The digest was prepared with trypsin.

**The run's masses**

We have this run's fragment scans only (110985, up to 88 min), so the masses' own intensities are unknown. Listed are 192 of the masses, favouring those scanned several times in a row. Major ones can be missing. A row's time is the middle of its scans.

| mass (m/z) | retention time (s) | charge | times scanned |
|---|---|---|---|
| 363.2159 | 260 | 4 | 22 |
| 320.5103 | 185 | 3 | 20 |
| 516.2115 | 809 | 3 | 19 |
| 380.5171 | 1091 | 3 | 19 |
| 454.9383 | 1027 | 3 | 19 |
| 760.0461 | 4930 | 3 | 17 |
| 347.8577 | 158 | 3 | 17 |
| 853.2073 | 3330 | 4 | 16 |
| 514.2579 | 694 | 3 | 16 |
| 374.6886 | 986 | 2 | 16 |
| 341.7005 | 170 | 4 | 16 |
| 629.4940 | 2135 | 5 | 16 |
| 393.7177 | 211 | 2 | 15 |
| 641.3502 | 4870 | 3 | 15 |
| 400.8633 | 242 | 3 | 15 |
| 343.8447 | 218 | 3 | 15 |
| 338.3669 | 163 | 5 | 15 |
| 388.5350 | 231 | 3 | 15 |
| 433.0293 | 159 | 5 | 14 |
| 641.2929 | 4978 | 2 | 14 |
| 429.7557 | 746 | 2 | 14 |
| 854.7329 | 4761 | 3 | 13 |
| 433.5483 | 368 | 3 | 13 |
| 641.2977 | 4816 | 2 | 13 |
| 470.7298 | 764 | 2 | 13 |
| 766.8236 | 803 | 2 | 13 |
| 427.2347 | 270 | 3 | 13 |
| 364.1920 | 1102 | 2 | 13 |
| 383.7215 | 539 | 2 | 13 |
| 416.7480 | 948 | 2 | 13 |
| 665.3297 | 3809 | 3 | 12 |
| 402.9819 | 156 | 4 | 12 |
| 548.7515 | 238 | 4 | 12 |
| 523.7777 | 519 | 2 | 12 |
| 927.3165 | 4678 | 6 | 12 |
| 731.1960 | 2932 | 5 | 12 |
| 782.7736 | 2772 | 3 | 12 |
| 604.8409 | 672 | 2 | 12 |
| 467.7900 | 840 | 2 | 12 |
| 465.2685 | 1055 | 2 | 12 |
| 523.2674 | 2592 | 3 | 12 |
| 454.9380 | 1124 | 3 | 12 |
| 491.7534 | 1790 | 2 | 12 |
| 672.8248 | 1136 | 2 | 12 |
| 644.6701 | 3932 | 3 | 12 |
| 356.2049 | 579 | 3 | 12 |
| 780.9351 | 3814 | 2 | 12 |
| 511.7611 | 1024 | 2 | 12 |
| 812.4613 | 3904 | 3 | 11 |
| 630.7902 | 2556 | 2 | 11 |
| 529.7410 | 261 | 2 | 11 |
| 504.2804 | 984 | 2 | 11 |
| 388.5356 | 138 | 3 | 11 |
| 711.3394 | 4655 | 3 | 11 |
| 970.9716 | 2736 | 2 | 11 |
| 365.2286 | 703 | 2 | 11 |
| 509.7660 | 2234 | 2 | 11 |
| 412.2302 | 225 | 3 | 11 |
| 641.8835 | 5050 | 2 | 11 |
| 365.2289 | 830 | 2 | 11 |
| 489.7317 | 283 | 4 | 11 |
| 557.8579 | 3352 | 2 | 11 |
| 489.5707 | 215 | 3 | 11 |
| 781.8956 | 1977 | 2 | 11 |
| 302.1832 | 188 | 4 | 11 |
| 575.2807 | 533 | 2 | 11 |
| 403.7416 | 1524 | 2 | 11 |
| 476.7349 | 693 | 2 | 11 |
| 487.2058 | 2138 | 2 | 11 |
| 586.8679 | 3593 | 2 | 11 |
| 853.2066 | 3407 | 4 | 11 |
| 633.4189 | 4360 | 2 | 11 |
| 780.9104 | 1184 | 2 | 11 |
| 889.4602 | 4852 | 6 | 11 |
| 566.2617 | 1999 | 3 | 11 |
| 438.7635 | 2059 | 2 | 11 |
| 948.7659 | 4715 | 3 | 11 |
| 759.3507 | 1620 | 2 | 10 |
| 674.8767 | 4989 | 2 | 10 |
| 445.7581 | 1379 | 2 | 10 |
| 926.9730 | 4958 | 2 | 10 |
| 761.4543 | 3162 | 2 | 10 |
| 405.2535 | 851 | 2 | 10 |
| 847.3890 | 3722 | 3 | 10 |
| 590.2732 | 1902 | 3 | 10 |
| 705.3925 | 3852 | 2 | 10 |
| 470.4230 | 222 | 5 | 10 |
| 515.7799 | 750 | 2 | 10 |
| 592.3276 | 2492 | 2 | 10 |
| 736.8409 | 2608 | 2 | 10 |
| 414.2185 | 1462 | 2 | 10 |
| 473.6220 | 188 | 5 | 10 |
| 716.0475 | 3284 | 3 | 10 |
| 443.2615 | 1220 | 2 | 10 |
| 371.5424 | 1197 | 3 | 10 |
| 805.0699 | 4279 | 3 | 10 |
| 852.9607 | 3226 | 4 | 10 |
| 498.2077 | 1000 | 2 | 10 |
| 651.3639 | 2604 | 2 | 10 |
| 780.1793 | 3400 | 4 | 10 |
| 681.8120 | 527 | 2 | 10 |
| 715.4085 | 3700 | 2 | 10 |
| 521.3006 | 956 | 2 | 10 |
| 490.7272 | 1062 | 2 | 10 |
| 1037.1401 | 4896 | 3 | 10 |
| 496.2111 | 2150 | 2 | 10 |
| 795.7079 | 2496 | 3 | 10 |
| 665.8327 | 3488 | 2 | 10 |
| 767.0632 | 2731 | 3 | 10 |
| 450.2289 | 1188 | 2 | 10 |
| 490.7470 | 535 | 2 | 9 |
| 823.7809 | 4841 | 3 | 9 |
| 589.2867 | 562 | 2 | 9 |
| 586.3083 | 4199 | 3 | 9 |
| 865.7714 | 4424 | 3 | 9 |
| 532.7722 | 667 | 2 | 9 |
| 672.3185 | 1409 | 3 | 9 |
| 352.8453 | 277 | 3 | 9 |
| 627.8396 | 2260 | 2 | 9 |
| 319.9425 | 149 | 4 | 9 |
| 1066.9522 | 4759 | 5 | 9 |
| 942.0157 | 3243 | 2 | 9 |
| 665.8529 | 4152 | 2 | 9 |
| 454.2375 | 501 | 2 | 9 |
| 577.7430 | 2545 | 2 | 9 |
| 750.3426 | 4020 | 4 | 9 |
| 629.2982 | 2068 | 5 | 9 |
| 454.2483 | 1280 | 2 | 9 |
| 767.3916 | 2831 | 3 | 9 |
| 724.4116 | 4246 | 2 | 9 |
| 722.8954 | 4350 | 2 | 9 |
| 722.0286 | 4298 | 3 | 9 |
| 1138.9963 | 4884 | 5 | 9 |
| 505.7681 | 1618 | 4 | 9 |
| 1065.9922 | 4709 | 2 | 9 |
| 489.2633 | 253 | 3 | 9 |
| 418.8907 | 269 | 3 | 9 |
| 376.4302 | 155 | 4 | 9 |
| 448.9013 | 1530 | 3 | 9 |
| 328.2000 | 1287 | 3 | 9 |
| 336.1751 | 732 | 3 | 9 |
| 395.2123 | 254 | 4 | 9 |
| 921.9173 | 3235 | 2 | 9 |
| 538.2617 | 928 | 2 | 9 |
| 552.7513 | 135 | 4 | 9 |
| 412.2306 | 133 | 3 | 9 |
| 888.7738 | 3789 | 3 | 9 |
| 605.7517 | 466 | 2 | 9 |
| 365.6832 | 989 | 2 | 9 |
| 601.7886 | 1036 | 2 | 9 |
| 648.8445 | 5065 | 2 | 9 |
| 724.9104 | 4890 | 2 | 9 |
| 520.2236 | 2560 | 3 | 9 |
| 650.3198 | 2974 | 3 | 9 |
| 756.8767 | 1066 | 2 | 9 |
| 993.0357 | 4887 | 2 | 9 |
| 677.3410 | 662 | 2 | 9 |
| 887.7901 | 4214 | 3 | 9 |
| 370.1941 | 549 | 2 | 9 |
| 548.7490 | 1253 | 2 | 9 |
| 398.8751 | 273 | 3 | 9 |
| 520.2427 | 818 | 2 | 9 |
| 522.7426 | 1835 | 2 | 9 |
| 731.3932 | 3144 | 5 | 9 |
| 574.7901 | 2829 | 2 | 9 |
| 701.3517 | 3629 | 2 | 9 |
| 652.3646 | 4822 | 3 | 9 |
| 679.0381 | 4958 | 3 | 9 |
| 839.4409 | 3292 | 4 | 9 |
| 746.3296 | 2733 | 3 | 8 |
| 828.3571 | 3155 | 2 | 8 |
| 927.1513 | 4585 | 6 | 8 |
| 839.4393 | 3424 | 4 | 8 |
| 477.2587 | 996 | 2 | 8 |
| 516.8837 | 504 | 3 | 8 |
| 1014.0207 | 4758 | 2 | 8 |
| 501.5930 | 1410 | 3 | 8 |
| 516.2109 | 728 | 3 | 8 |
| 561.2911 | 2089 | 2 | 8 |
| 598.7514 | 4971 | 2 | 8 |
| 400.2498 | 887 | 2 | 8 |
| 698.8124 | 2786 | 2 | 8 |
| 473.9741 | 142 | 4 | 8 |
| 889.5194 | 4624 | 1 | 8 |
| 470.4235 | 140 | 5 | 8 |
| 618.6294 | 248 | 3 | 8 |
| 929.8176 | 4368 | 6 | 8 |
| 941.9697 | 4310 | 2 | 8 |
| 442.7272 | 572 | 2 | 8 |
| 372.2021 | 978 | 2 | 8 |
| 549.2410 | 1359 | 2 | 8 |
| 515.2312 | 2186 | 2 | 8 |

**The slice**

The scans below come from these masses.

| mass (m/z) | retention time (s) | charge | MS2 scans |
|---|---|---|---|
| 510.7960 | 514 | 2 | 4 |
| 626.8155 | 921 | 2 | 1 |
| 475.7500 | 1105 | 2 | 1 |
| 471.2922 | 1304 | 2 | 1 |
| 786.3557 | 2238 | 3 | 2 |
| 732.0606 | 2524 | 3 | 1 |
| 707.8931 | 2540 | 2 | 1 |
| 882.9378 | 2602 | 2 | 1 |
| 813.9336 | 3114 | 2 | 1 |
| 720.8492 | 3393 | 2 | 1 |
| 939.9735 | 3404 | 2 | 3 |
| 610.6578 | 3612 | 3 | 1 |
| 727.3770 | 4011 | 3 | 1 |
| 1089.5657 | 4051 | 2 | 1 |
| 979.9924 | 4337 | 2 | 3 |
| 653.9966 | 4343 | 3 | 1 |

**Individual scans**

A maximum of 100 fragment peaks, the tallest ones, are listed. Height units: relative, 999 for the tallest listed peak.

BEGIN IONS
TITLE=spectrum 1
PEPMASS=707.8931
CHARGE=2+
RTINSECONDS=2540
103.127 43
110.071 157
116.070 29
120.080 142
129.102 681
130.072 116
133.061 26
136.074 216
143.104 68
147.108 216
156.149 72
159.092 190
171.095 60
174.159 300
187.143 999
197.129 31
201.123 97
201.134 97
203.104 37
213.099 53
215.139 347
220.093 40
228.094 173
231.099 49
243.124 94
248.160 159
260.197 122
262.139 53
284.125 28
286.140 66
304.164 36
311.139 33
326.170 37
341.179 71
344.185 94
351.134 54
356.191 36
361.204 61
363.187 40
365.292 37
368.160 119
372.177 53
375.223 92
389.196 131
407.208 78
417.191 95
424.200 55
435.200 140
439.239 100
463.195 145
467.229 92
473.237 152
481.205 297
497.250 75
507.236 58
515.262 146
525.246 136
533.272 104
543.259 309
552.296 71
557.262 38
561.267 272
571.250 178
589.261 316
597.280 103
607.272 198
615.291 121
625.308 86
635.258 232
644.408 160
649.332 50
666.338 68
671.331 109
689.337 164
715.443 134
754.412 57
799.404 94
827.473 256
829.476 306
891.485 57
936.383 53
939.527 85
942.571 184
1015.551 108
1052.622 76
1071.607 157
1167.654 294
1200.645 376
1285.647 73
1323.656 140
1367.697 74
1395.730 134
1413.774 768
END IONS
Fragment ions:
y2 +IK: 260.197
y3 +D: 375.223
y6 +GIV: 644.408
y7 +A: 715.443
y8 +N: 829.476
y9 +I: 942.571
y10 +E: 1071.607
y11 +E: 1200.645
b2 +TI: 215.139
b3 +E: 344.185
y1-H2O: 129.102
b2-H2O: 197.129
b3-H2O: 326.170
a2: 187.143
int(INAG): 356.191
int(IEE): 372.177
First choice: TIEEINAGIVDIK (confident, 99%)

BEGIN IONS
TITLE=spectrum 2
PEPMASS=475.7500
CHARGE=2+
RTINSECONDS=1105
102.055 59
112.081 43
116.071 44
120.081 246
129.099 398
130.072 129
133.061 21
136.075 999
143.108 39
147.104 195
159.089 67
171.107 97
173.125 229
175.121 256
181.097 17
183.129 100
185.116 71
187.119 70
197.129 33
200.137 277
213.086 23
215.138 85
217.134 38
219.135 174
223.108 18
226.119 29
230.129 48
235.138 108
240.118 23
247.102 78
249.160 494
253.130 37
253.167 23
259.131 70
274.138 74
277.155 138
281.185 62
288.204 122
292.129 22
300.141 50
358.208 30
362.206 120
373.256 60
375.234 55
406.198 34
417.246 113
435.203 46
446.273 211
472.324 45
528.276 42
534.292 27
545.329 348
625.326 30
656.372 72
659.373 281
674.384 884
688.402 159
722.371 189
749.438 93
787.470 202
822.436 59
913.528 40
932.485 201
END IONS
Fragment ions:
y1 +R: 175.121
y2 +L: 288.204
y3 +E: 417.246
y5 +LE: 659.373
y6 +Y: 822.436
b2 +QY: 292.129
y4-H2O: 528.276
int(YLE): 406.198
imm(E): 102.055
imm(Y): 136.075
First choice: QYLEELR (likely, 75%)

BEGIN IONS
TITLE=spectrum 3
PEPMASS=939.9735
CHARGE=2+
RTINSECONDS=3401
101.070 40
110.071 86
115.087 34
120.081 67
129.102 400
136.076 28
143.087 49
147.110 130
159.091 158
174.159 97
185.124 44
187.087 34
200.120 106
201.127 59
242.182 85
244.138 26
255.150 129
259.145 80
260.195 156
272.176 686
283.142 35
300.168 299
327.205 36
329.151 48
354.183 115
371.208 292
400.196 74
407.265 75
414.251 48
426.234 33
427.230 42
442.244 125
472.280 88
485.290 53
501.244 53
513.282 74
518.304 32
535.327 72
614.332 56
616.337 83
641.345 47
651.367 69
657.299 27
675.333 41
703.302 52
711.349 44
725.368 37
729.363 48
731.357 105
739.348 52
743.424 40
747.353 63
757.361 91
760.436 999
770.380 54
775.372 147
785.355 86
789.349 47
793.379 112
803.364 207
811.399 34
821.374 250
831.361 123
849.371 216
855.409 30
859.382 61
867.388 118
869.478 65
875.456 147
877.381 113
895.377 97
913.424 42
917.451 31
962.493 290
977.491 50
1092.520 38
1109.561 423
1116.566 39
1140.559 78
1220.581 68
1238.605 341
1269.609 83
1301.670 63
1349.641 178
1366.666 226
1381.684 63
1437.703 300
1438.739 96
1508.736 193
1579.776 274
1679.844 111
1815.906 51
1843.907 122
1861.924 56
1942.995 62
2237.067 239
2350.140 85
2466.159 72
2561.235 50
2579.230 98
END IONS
Fragment ions:
y2 +LK: 260.195
y3 +F: 407.265
y4 +Q: 535.327
y6 +PQ: 760.436
y7 +D: 875.456
y8 +S: 962.493
y9 +F: 1109.561
y10 +E: 1238.605
y11 +Q: 1366.666
y12 +A: 1437.703
y13 +A: 1508.736
y14 +A: 1579.776
b2 +WI: 300.168
b3 +A: 371.208
b4 +A: 442.244
b5 +A: 513.282
b6 +Q: 641.345
b7 +E: 770.380
b8 +F: 917.451
y1-H2O: 129.102
y11-NH3: 1349.641
a2: 272.176
a4: 414.251
a5: 485.290
int(IAAA): 327.205
int(PQQF): 501.244
int(PQQFL): 614.332
imm(Q): 101.070
imm(F): 120.081
imm(W): 159.091
First choice: WIAAAQEFSDPQQFLK (confident, 99%)

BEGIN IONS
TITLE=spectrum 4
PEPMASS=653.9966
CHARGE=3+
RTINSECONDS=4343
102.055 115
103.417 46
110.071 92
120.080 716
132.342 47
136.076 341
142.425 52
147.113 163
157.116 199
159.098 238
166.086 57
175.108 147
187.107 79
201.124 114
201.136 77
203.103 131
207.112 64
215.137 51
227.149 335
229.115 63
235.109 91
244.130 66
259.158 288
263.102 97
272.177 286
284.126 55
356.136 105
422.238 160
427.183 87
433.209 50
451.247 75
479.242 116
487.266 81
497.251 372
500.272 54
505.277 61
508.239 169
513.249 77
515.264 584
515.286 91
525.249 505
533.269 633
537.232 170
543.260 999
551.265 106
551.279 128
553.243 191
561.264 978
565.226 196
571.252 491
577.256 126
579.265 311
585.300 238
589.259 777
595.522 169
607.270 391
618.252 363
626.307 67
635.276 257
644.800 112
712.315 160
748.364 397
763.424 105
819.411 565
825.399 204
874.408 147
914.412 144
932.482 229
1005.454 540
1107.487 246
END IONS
Fragment ions:
y1 +K: 147.113
y3 +FQ: 422.238
y4 +Y: 585.300
y5 +Y: 748.364
y6 +A: 819.411
y7 +I: 932.482
b2 +TT: 203.103
b9: 914.412
a2: 175.108
int(PEEA): 427.183
imm(E): 102.055
imm(F): 120.080
imm(Y): 136.076
First choice: TTPEEADIGLIAYYFQK as its M+1 isotope (confident, 99%)

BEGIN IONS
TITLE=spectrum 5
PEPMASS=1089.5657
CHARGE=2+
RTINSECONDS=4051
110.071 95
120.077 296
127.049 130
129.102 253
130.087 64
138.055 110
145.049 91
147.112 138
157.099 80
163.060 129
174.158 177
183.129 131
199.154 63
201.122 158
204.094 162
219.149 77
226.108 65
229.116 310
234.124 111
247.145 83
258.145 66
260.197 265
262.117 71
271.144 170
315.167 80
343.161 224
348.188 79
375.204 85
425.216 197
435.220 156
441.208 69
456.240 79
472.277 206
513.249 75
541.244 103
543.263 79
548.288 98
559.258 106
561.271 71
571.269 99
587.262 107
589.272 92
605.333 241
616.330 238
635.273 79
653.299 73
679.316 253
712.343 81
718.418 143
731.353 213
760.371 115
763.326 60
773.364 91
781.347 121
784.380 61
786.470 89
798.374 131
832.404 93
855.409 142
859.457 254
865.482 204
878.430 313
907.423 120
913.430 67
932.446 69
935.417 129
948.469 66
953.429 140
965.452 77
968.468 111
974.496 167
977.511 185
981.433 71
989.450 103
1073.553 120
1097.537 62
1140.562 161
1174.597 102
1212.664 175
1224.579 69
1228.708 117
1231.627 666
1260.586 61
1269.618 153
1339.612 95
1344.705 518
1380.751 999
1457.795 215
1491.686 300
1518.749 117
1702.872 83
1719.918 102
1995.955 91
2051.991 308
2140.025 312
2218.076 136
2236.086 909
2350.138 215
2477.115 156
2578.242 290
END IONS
Fragment ions:
y1 +K: 147.112
y4 +GSG: 348.188
y5 +S: 435.220
y7 +GL: 605.333
y8 +L: 718.418
y9 +F: 865.482
y12 +SFL: 1212.664
y14 +PA: 1380.751
y17 +PNQ: 1719.918
b3 +SGL: 258.145
b8: 798.374
y1-H2O: 129.102
y1-NH3: 130.087
y17-NH3: 1702.872
b2-H2O: 127.049
b5-H2O: 441.208
b7-NH3: 653.299
b8-NH3: 781.347
b10-H2O: 948.469
First choice: SGLSNPNQPASFLFLGLSGSGK (probable, 90%)

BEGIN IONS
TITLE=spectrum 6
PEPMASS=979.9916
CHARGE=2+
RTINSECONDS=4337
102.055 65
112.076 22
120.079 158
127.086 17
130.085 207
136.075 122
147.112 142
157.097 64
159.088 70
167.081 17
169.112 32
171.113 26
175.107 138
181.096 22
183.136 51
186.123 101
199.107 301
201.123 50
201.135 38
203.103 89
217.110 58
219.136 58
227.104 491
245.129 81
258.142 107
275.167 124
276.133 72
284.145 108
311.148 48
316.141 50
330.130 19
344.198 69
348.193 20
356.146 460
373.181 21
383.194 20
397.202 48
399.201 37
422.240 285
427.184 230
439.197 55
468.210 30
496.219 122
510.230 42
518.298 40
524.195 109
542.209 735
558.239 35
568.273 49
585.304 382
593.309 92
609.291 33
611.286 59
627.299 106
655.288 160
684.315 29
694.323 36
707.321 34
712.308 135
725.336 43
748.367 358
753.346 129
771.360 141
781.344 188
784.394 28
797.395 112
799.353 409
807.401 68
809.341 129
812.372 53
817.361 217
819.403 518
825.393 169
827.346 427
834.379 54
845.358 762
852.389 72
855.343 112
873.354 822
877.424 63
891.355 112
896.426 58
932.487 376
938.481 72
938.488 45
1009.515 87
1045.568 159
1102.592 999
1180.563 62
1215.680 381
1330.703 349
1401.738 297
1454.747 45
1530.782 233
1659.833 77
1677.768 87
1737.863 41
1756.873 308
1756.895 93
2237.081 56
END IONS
Fragment ions:
y1 +K: 147.112
y2 +Q: 275.167
y3 +F: 422.240
y4 +Y: 585.304
y5 +Y: 748.367
y6 +A: 819.403
y7 +I: 932.487
y8 +L: 1045.568
y9 +G: 1102.592
y10 +I: 1215.680
y11 +D: 1330.703
y12 +A: 1401.738
y13 +E: 1530.782
y14 +E: 1659.833
y15 +P: 1756.873
b2 +TT: 203.103
b5 +PEE: 558.239
y1-NH3: 130.085
y2-NH3: 258.142
y4-NH3: 568.273
a2: 175.107
int(EEA): 330.130
int(IAY): 348.193
int(PEE): 356.146
int(PEEA): 427.184
int(YFQ): 439.197
int(PEEAD): 542.209
imm(E): 102.055
imm(F): 120.079
imm(Y): 136.075
First choice: TTPEEADIGLIAYYFQK (confident, 99%)

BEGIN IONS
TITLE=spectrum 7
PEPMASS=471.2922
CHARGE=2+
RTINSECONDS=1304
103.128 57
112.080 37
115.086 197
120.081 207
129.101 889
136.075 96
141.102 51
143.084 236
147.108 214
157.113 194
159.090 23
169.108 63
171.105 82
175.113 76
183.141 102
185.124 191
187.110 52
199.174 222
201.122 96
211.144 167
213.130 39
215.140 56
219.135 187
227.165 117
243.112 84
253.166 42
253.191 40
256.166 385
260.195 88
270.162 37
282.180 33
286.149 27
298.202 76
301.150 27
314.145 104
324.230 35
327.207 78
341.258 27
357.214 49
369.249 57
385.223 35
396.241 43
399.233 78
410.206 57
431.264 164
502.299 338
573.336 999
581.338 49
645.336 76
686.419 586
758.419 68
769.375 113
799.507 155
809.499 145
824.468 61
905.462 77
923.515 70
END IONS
Fragment ions:
y2 +IK: 260.195
y4 +GN: 431.264
y5 +A: 502.299
y6 +A: 573.336
y7 +L: 686.419
y8 +L: 799.507
b2 +AA: 143.084
b3 +L: 256.166
b4 +L: 369.249
y1-H2O: 129.101
y3-NH3: 357.214
a2: 115.086
a4: 341.258
int(AAGN): 314.145
First choice: AALLAAGNIK (confident, 99%)

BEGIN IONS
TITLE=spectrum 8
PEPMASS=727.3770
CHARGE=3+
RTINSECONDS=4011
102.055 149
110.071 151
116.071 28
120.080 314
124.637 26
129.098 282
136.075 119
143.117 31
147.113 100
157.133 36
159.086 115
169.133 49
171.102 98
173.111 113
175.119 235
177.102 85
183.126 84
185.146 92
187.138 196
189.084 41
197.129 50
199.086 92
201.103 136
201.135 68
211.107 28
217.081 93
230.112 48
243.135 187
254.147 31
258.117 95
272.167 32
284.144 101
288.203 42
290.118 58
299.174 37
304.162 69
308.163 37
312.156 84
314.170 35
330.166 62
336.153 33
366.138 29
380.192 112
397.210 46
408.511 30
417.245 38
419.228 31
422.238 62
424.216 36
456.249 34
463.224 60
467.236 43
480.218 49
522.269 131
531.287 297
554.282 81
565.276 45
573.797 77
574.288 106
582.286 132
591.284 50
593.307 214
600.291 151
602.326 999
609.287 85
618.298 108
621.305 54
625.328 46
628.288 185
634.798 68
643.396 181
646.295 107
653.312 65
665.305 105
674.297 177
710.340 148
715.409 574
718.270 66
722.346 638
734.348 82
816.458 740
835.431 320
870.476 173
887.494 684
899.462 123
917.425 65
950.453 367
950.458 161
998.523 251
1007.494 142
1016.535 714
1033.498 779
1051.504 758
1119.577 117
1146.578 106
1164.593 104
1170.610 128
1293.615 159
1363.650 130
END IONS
Fragment ions:
y1 +R: 175.119
y2 +E: 304.162
y3 +L: 417.245
y4 +N: 531.287
y5 +A: 602.326
y6 +I: 715.409
y7 +T: 816.458
y8 +A: 887.494
y9 +E: 1016.535
b2 +LE: 243.135
b3 +H: 380.192
b5 +AA: 522.269
b6 +A: 593.307
b7 +E: 722.346
b8 +I: 835.431
b9 +D: 950.458
b10 +T: 1051.504
b11 +L: 1164.593
y8-NH3: 870.476
y9-H2O: 998.523
b10-H2O: 1033.498
b11-H2O: 1146.578
b11-H2O^2: 573.797
int(DT): 217.081
int(IAN): 299.174
int(IDT-H2O): 312.156
int(AEI): 314.170
int(IDT): 330.166
imm(E): 102.055
imm(H): 110.071
First choice: LEHAAAEIDTLEATIANLER (confident, 99%)

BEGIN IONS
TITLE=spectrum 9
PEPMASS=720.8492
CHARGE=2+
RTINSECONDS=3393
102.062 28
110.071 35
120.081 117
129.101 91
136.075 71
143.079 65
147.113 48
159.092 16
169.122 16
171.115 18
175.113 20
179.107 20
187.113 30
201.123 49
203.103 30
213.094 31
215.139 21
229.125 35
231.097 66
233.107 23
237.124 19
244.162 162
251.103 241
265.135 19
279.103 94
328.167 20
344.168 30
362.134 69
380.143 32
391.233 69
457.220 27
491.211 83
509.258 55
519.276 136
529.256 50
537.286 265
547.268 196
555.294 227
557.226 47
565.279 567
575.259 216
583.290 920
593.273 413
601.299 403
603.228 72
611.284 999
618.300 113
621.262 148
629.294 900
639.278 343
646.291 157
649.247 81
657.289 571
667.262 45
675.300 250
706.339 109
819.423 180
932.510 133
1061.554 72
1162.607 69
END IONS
Fragment ions:
y1 +K: 147.113
y2 +P: 244.162
y3 +F: 391.233
y6 +DAE: 706.339
y7 +L: 819.423
y8 +I: 932.510
y9 +E: 1061.554
y10 +T: 1162.607
b3 +DYT: 380.143
y1-H2O: 129.101
b3-H2O: 362.134
a2: 251.103
imm(F): 120.081
imm(Y): 136.075
First choice: DYTEILDAEFPK (probable, 90%)

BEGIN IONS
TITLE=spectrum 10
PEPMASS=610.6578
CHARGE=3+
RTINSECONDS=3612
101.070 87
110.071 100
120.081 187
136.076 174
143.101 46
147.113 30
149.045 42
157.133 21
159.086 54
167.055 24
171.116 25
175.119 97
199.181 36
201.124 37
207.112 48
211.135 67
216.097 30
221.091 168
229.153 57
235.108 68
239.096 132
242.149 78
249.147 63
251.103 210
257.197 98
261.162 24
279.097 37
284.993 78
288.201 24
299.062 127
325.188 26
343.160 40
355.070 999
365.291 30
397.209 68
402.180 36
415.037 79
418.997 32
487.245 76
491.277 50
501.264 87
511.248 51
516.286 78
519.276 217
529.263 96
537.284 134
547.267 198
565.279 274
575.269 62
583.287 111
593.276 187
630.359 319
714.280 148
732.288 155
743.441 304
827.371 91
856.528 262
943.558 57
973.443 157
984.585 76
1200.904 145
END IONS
Fragment ions:
y1 +R: 175.119
y2 +L: 288.201
y5 +NDL: 630.359
y6 +I: 743.441
y7 +L: 856.528
y8 +Q: 984.585
b3 +THY: 402.180
b6 +NES: 732.288
b8 +LQ: 973.443
b6-H2O: 714.280
b7-H2O: 827.371
int(IND): 343.160
imm(Q): 101.070
imm(H): 110.071
imm(Y): 136.076
First choice: THYNESLQLINDLLR as its M+1 isotope (confident, 99%)

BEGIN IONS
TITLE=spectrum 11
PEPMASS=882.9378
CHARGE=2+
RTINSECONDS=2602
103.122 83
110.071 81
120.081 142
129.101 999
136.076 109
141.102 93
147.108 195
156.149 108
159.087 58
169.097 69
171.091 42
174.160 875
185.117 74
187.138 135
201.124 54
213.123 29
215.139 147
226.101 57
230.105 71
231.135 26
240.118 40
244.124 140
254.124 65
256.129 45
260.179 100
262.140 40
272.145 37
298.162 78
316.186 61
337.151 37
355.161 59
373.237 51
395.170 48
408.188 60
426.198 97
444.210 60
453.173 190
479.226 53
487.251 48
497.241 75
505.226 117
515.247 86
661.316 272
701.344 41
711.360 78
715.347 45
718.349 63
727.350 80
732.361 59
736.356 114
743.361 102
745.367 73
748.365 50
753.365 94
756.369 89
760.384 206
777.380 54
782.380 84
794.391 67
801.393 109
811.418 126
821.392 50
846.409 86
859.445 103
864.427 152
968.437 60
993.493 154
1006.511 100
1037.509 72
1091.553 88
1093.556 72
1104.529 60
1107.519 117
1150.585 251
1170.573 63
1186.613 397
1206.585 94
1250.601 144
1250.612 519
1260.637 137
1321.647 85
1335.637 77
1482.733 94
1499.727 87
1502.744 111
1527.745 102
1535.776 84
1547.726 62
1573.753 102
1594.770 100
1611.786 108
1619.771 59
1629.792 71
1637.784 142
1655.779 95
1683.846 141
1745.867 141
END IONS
Fragment ions:
y2 +DK: 262.140
y4 +NE: 505.226
y6 +GV: 661.316
y7 +V: 760.384
y8 +V: 859.445
y9 +F: 1006.511
y11 +PM[Oxidation]: 1250.612
y12 +A: 1321.647
b2 +AP: 169.097
b3 +S: 256.129
b5 +ST: 444.210
b6 +A: 515.247
b11: 1104.529
b13 +GV: 1260.637
y1-H2O: 129.101
y7-NH3: 743.361
y11-CH4SO: 1186.613
b5-H2O: 426.198
b6-H2O: 497.241
a2: 141.102
a6: 487.251
imm(F): 120.081
First choice: APSSTAPM[Oxidation]FVVGVNEDK (likely, 75%); APSSTAP[Oxidation]MFVVGVNEDK (unlikely, 15%)

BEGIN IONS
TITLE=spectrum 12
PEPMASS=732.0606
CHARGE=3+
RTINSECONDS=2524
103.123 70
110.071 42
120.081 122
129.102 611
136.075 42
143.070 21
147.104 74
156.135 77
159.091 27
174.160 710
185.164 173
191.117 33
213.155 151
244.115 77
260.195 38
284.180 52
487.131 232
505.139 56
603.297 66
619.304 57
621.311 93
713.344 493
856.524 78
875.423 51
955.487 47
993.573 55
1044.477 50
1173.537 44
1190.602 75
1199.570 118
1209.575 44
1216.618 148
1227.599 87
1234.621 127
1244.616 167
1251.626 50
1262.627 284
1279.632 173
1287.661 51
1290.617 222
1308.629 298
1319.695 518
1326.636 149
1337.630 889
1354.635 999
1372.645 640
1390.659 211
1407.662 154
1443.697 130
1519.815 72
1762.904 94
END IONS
Fragment ions:
y2 +LK: 260.195
y8: 856.524
y9 +H: 993.573
y14: 1519.815
y16 +NE: 1762.904
y17^2 +F: 955.487
b2 +VL: 213.155
b8: 875.423
b12: 1337.630
y1-H2O: 129.102
a2: 185.164
imm(H): 110.071
imm(F): 120.081
First choice: VLAFNESNPDLHGQLVAQLK as its M+1 isotope (probable, 85%)

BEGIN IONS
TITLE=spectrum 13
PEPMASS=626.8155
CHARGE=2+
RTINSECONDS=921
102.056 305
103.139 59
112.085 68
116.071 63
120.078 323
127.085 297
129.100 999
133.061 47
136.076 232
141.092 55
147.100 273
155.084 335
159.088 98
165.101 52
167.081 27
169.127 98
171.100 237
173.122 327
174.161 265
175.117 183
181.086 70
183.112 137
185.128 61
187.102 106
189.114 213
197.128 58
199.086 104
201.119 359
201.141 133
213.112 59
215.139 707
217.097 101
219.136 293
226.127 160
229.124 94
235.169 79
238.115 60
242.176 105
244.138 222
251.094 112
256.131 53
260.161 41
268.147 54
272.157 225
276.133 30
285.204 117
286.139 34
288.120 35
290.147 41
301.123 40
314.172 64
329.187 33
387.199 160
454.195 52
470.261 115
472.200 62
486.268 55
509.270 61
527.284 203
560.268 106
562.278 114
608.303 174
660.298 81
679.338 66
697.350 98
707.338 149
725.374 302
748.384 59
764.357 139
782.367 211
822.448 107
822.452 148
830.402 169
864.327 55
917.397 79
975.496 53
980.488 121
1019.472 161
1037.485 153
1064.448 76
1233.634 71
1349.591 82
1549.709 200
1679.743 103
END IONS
Fragment ions: no ion series assigned
First choice: none found

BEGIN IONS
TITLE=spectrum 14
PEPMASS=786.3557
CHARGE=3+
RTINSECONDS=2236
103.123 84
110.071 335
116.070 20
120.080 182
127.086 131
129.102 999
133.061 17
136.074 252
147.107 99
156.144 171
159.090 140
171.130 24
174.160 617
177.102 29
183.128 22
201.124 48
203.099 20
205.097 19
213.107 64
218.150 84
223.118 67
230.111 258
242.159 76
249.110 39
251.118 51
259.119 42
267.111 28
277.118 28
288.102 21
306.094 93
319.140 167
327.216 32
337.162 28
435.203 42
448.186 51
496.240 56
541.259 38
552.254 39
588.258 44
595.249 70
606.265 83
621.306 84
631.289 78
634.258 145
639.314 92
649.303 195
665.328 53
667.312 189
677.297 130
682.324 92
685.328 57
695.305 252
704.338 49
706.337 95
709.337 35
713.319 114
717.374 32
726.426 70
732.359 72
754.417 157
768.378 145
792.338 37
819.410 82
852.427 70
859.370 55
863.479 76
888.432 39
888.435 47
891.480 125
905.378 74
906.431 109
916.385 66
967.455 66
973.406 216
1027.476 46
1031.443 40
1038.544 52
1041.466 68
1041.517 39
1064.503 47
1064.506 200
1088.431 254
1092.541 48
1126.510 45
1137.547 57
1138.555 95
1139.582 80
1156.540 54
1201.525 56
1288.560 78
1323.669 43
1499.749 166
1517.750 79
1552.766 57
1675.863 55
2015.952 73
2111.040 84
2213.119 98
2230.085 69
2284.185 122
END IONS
Fragment ions:
y2 +HY: 319.140
y3 +E: 448.186
y4 +F: 595.249
y6 +YT: 859.370
y7 +G: 916.385
y8 +G: 973.406
y9 +D: 1088.431
y10 +L: 1201.525
y11 +S: 1288.560
b7: 706.337
b8 +I: 819.410
b9 +S: 906.431
b11 +YS: 1156.540
b9-H2O: 888.432
a2: 127.086
int(AQH): 337.162
int(PSQAQH): 649.303
imm(H): 110.071
imm(F): 120.080
imm(Y): 136.074
First choice: GPSQAQHISYSLDGGYTFEHY (confident, 99%)

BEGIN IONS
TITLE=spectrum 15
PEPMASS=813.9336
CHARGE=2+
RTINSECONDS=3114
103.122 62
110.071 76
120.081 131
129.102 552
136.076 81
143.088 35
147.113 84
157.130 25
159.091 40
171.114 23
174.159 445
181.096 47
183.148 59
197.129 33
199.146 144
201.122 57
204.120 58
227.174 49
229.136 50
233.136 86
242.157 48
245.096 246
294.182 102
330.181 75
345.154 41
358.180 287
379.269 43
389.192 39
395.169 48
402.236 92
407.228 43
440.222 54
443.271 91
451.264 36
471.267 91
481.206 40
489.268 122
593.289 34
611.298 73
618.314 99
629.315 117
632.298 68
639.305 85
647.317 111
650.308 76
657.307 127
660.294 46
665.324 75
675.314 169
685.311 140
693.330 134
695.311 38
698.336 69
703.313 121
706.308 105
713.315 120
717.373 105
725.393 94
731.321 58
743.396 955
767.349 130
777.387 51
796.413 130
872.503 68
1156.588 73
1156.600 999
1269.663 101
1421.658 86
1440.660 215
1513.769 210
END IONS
Fragment ions:
y1 +K: 147.113
y4 +PTG: 402.236
y5 +S: 489.268
y6 +E: 618.314
y7 +V: 717.373
y11: 1156.600
y14 +PM[Oxidation]I: 1513.769
b3 +IPM[Oxidation]: 358.180
b4 +I: 471.267
y1-H2O: 129.102
b3-CH4SO: 294.182
a2: 183.148
a3: 330.181
a4: 443.271
int(PM[Oxidation]IPGW): 698.336
imm(W): 159.091
First choice: IPM[Oxidation]IPGWVVESPTGK (probable, 85%); IP[Oxidation]MIPGWVVESPTGK (unlikely, 15%)

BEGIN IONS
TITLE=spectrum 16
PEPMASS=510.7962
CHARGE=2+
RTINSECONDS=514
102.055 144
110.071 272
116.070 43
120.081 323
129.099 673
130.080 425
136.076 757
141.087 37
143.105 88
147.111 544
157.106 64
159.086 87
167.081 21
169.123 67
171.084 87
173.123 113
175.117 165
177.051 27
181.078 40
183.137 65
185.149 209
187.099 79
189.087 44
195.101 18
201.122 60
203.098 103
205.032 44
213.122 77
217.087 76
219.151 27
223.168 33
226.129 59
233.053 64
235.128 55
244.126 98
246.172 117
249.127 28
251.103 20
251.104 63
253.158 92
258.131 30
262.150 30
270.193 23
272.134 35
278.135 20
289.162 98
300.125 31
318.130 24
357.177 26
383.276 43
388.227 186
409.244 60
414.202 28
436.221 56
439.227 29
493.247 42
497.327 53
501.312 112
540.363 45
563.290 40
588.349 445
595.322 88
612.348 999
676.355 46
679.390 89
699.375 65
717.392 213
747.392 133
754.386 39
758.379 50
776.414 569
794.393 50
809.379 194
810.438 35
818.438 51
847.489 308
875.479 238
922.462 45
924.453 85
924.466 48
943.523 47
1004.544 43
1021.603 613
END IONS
Fragment ions:
y1 +K: 147.111
y3 +YV: 409.244
b2 +RL: 270.193
b3 +I: 383.276
b5 +ND: 612.348
b5-NH3: 595.322
b6-NH3: 758.379
imm(Y): 136.076
First choice: RLINDYVK (probable, 95%)

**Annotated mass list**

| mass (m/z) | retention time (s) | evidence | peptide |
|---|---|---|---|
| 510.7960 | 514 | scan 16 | RLINDYVK |
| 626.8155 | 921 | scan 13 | unknown |
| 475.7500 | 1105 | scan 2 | QYLEELR (uncertain) |
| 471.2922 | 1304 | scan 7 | AALLAAGNIK |
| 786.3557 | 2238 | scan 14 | GPSQAQHISYSLDGGYTFEHY |
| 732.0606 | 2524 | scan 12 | VLAFNESNPDLHGQLVAQLK as its M+1 isotope |
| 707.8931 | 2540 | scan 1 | TIEEINAGIVDIK |
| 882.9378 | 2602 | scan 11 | APSSTAPM[Oxidation]FVVGVNEDK (site uncertain) |
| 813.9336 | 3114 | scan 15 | IPM[Oxidation]IPGWVVESPTGK (site uncertain) |
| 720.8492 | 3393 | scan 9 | DYTEILDAEFPK |
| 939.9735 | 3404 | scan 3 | WIAAAQEFSDPQQFLK |
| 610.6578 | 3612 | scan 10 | THYNESLQLINDLLR as its M+1 isotope |
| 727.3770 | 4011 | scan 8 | LEHAAAEIDTLEATIANLER |
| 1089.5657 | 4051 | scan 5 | SGLSNPNQPASFLFLGLSGSGK |
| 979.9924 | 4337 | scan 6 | TTPEEADIGLIAYYFQK |
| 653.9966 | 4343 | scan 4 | TTPEEADIGLIAYYFQK as its M+1 isotope |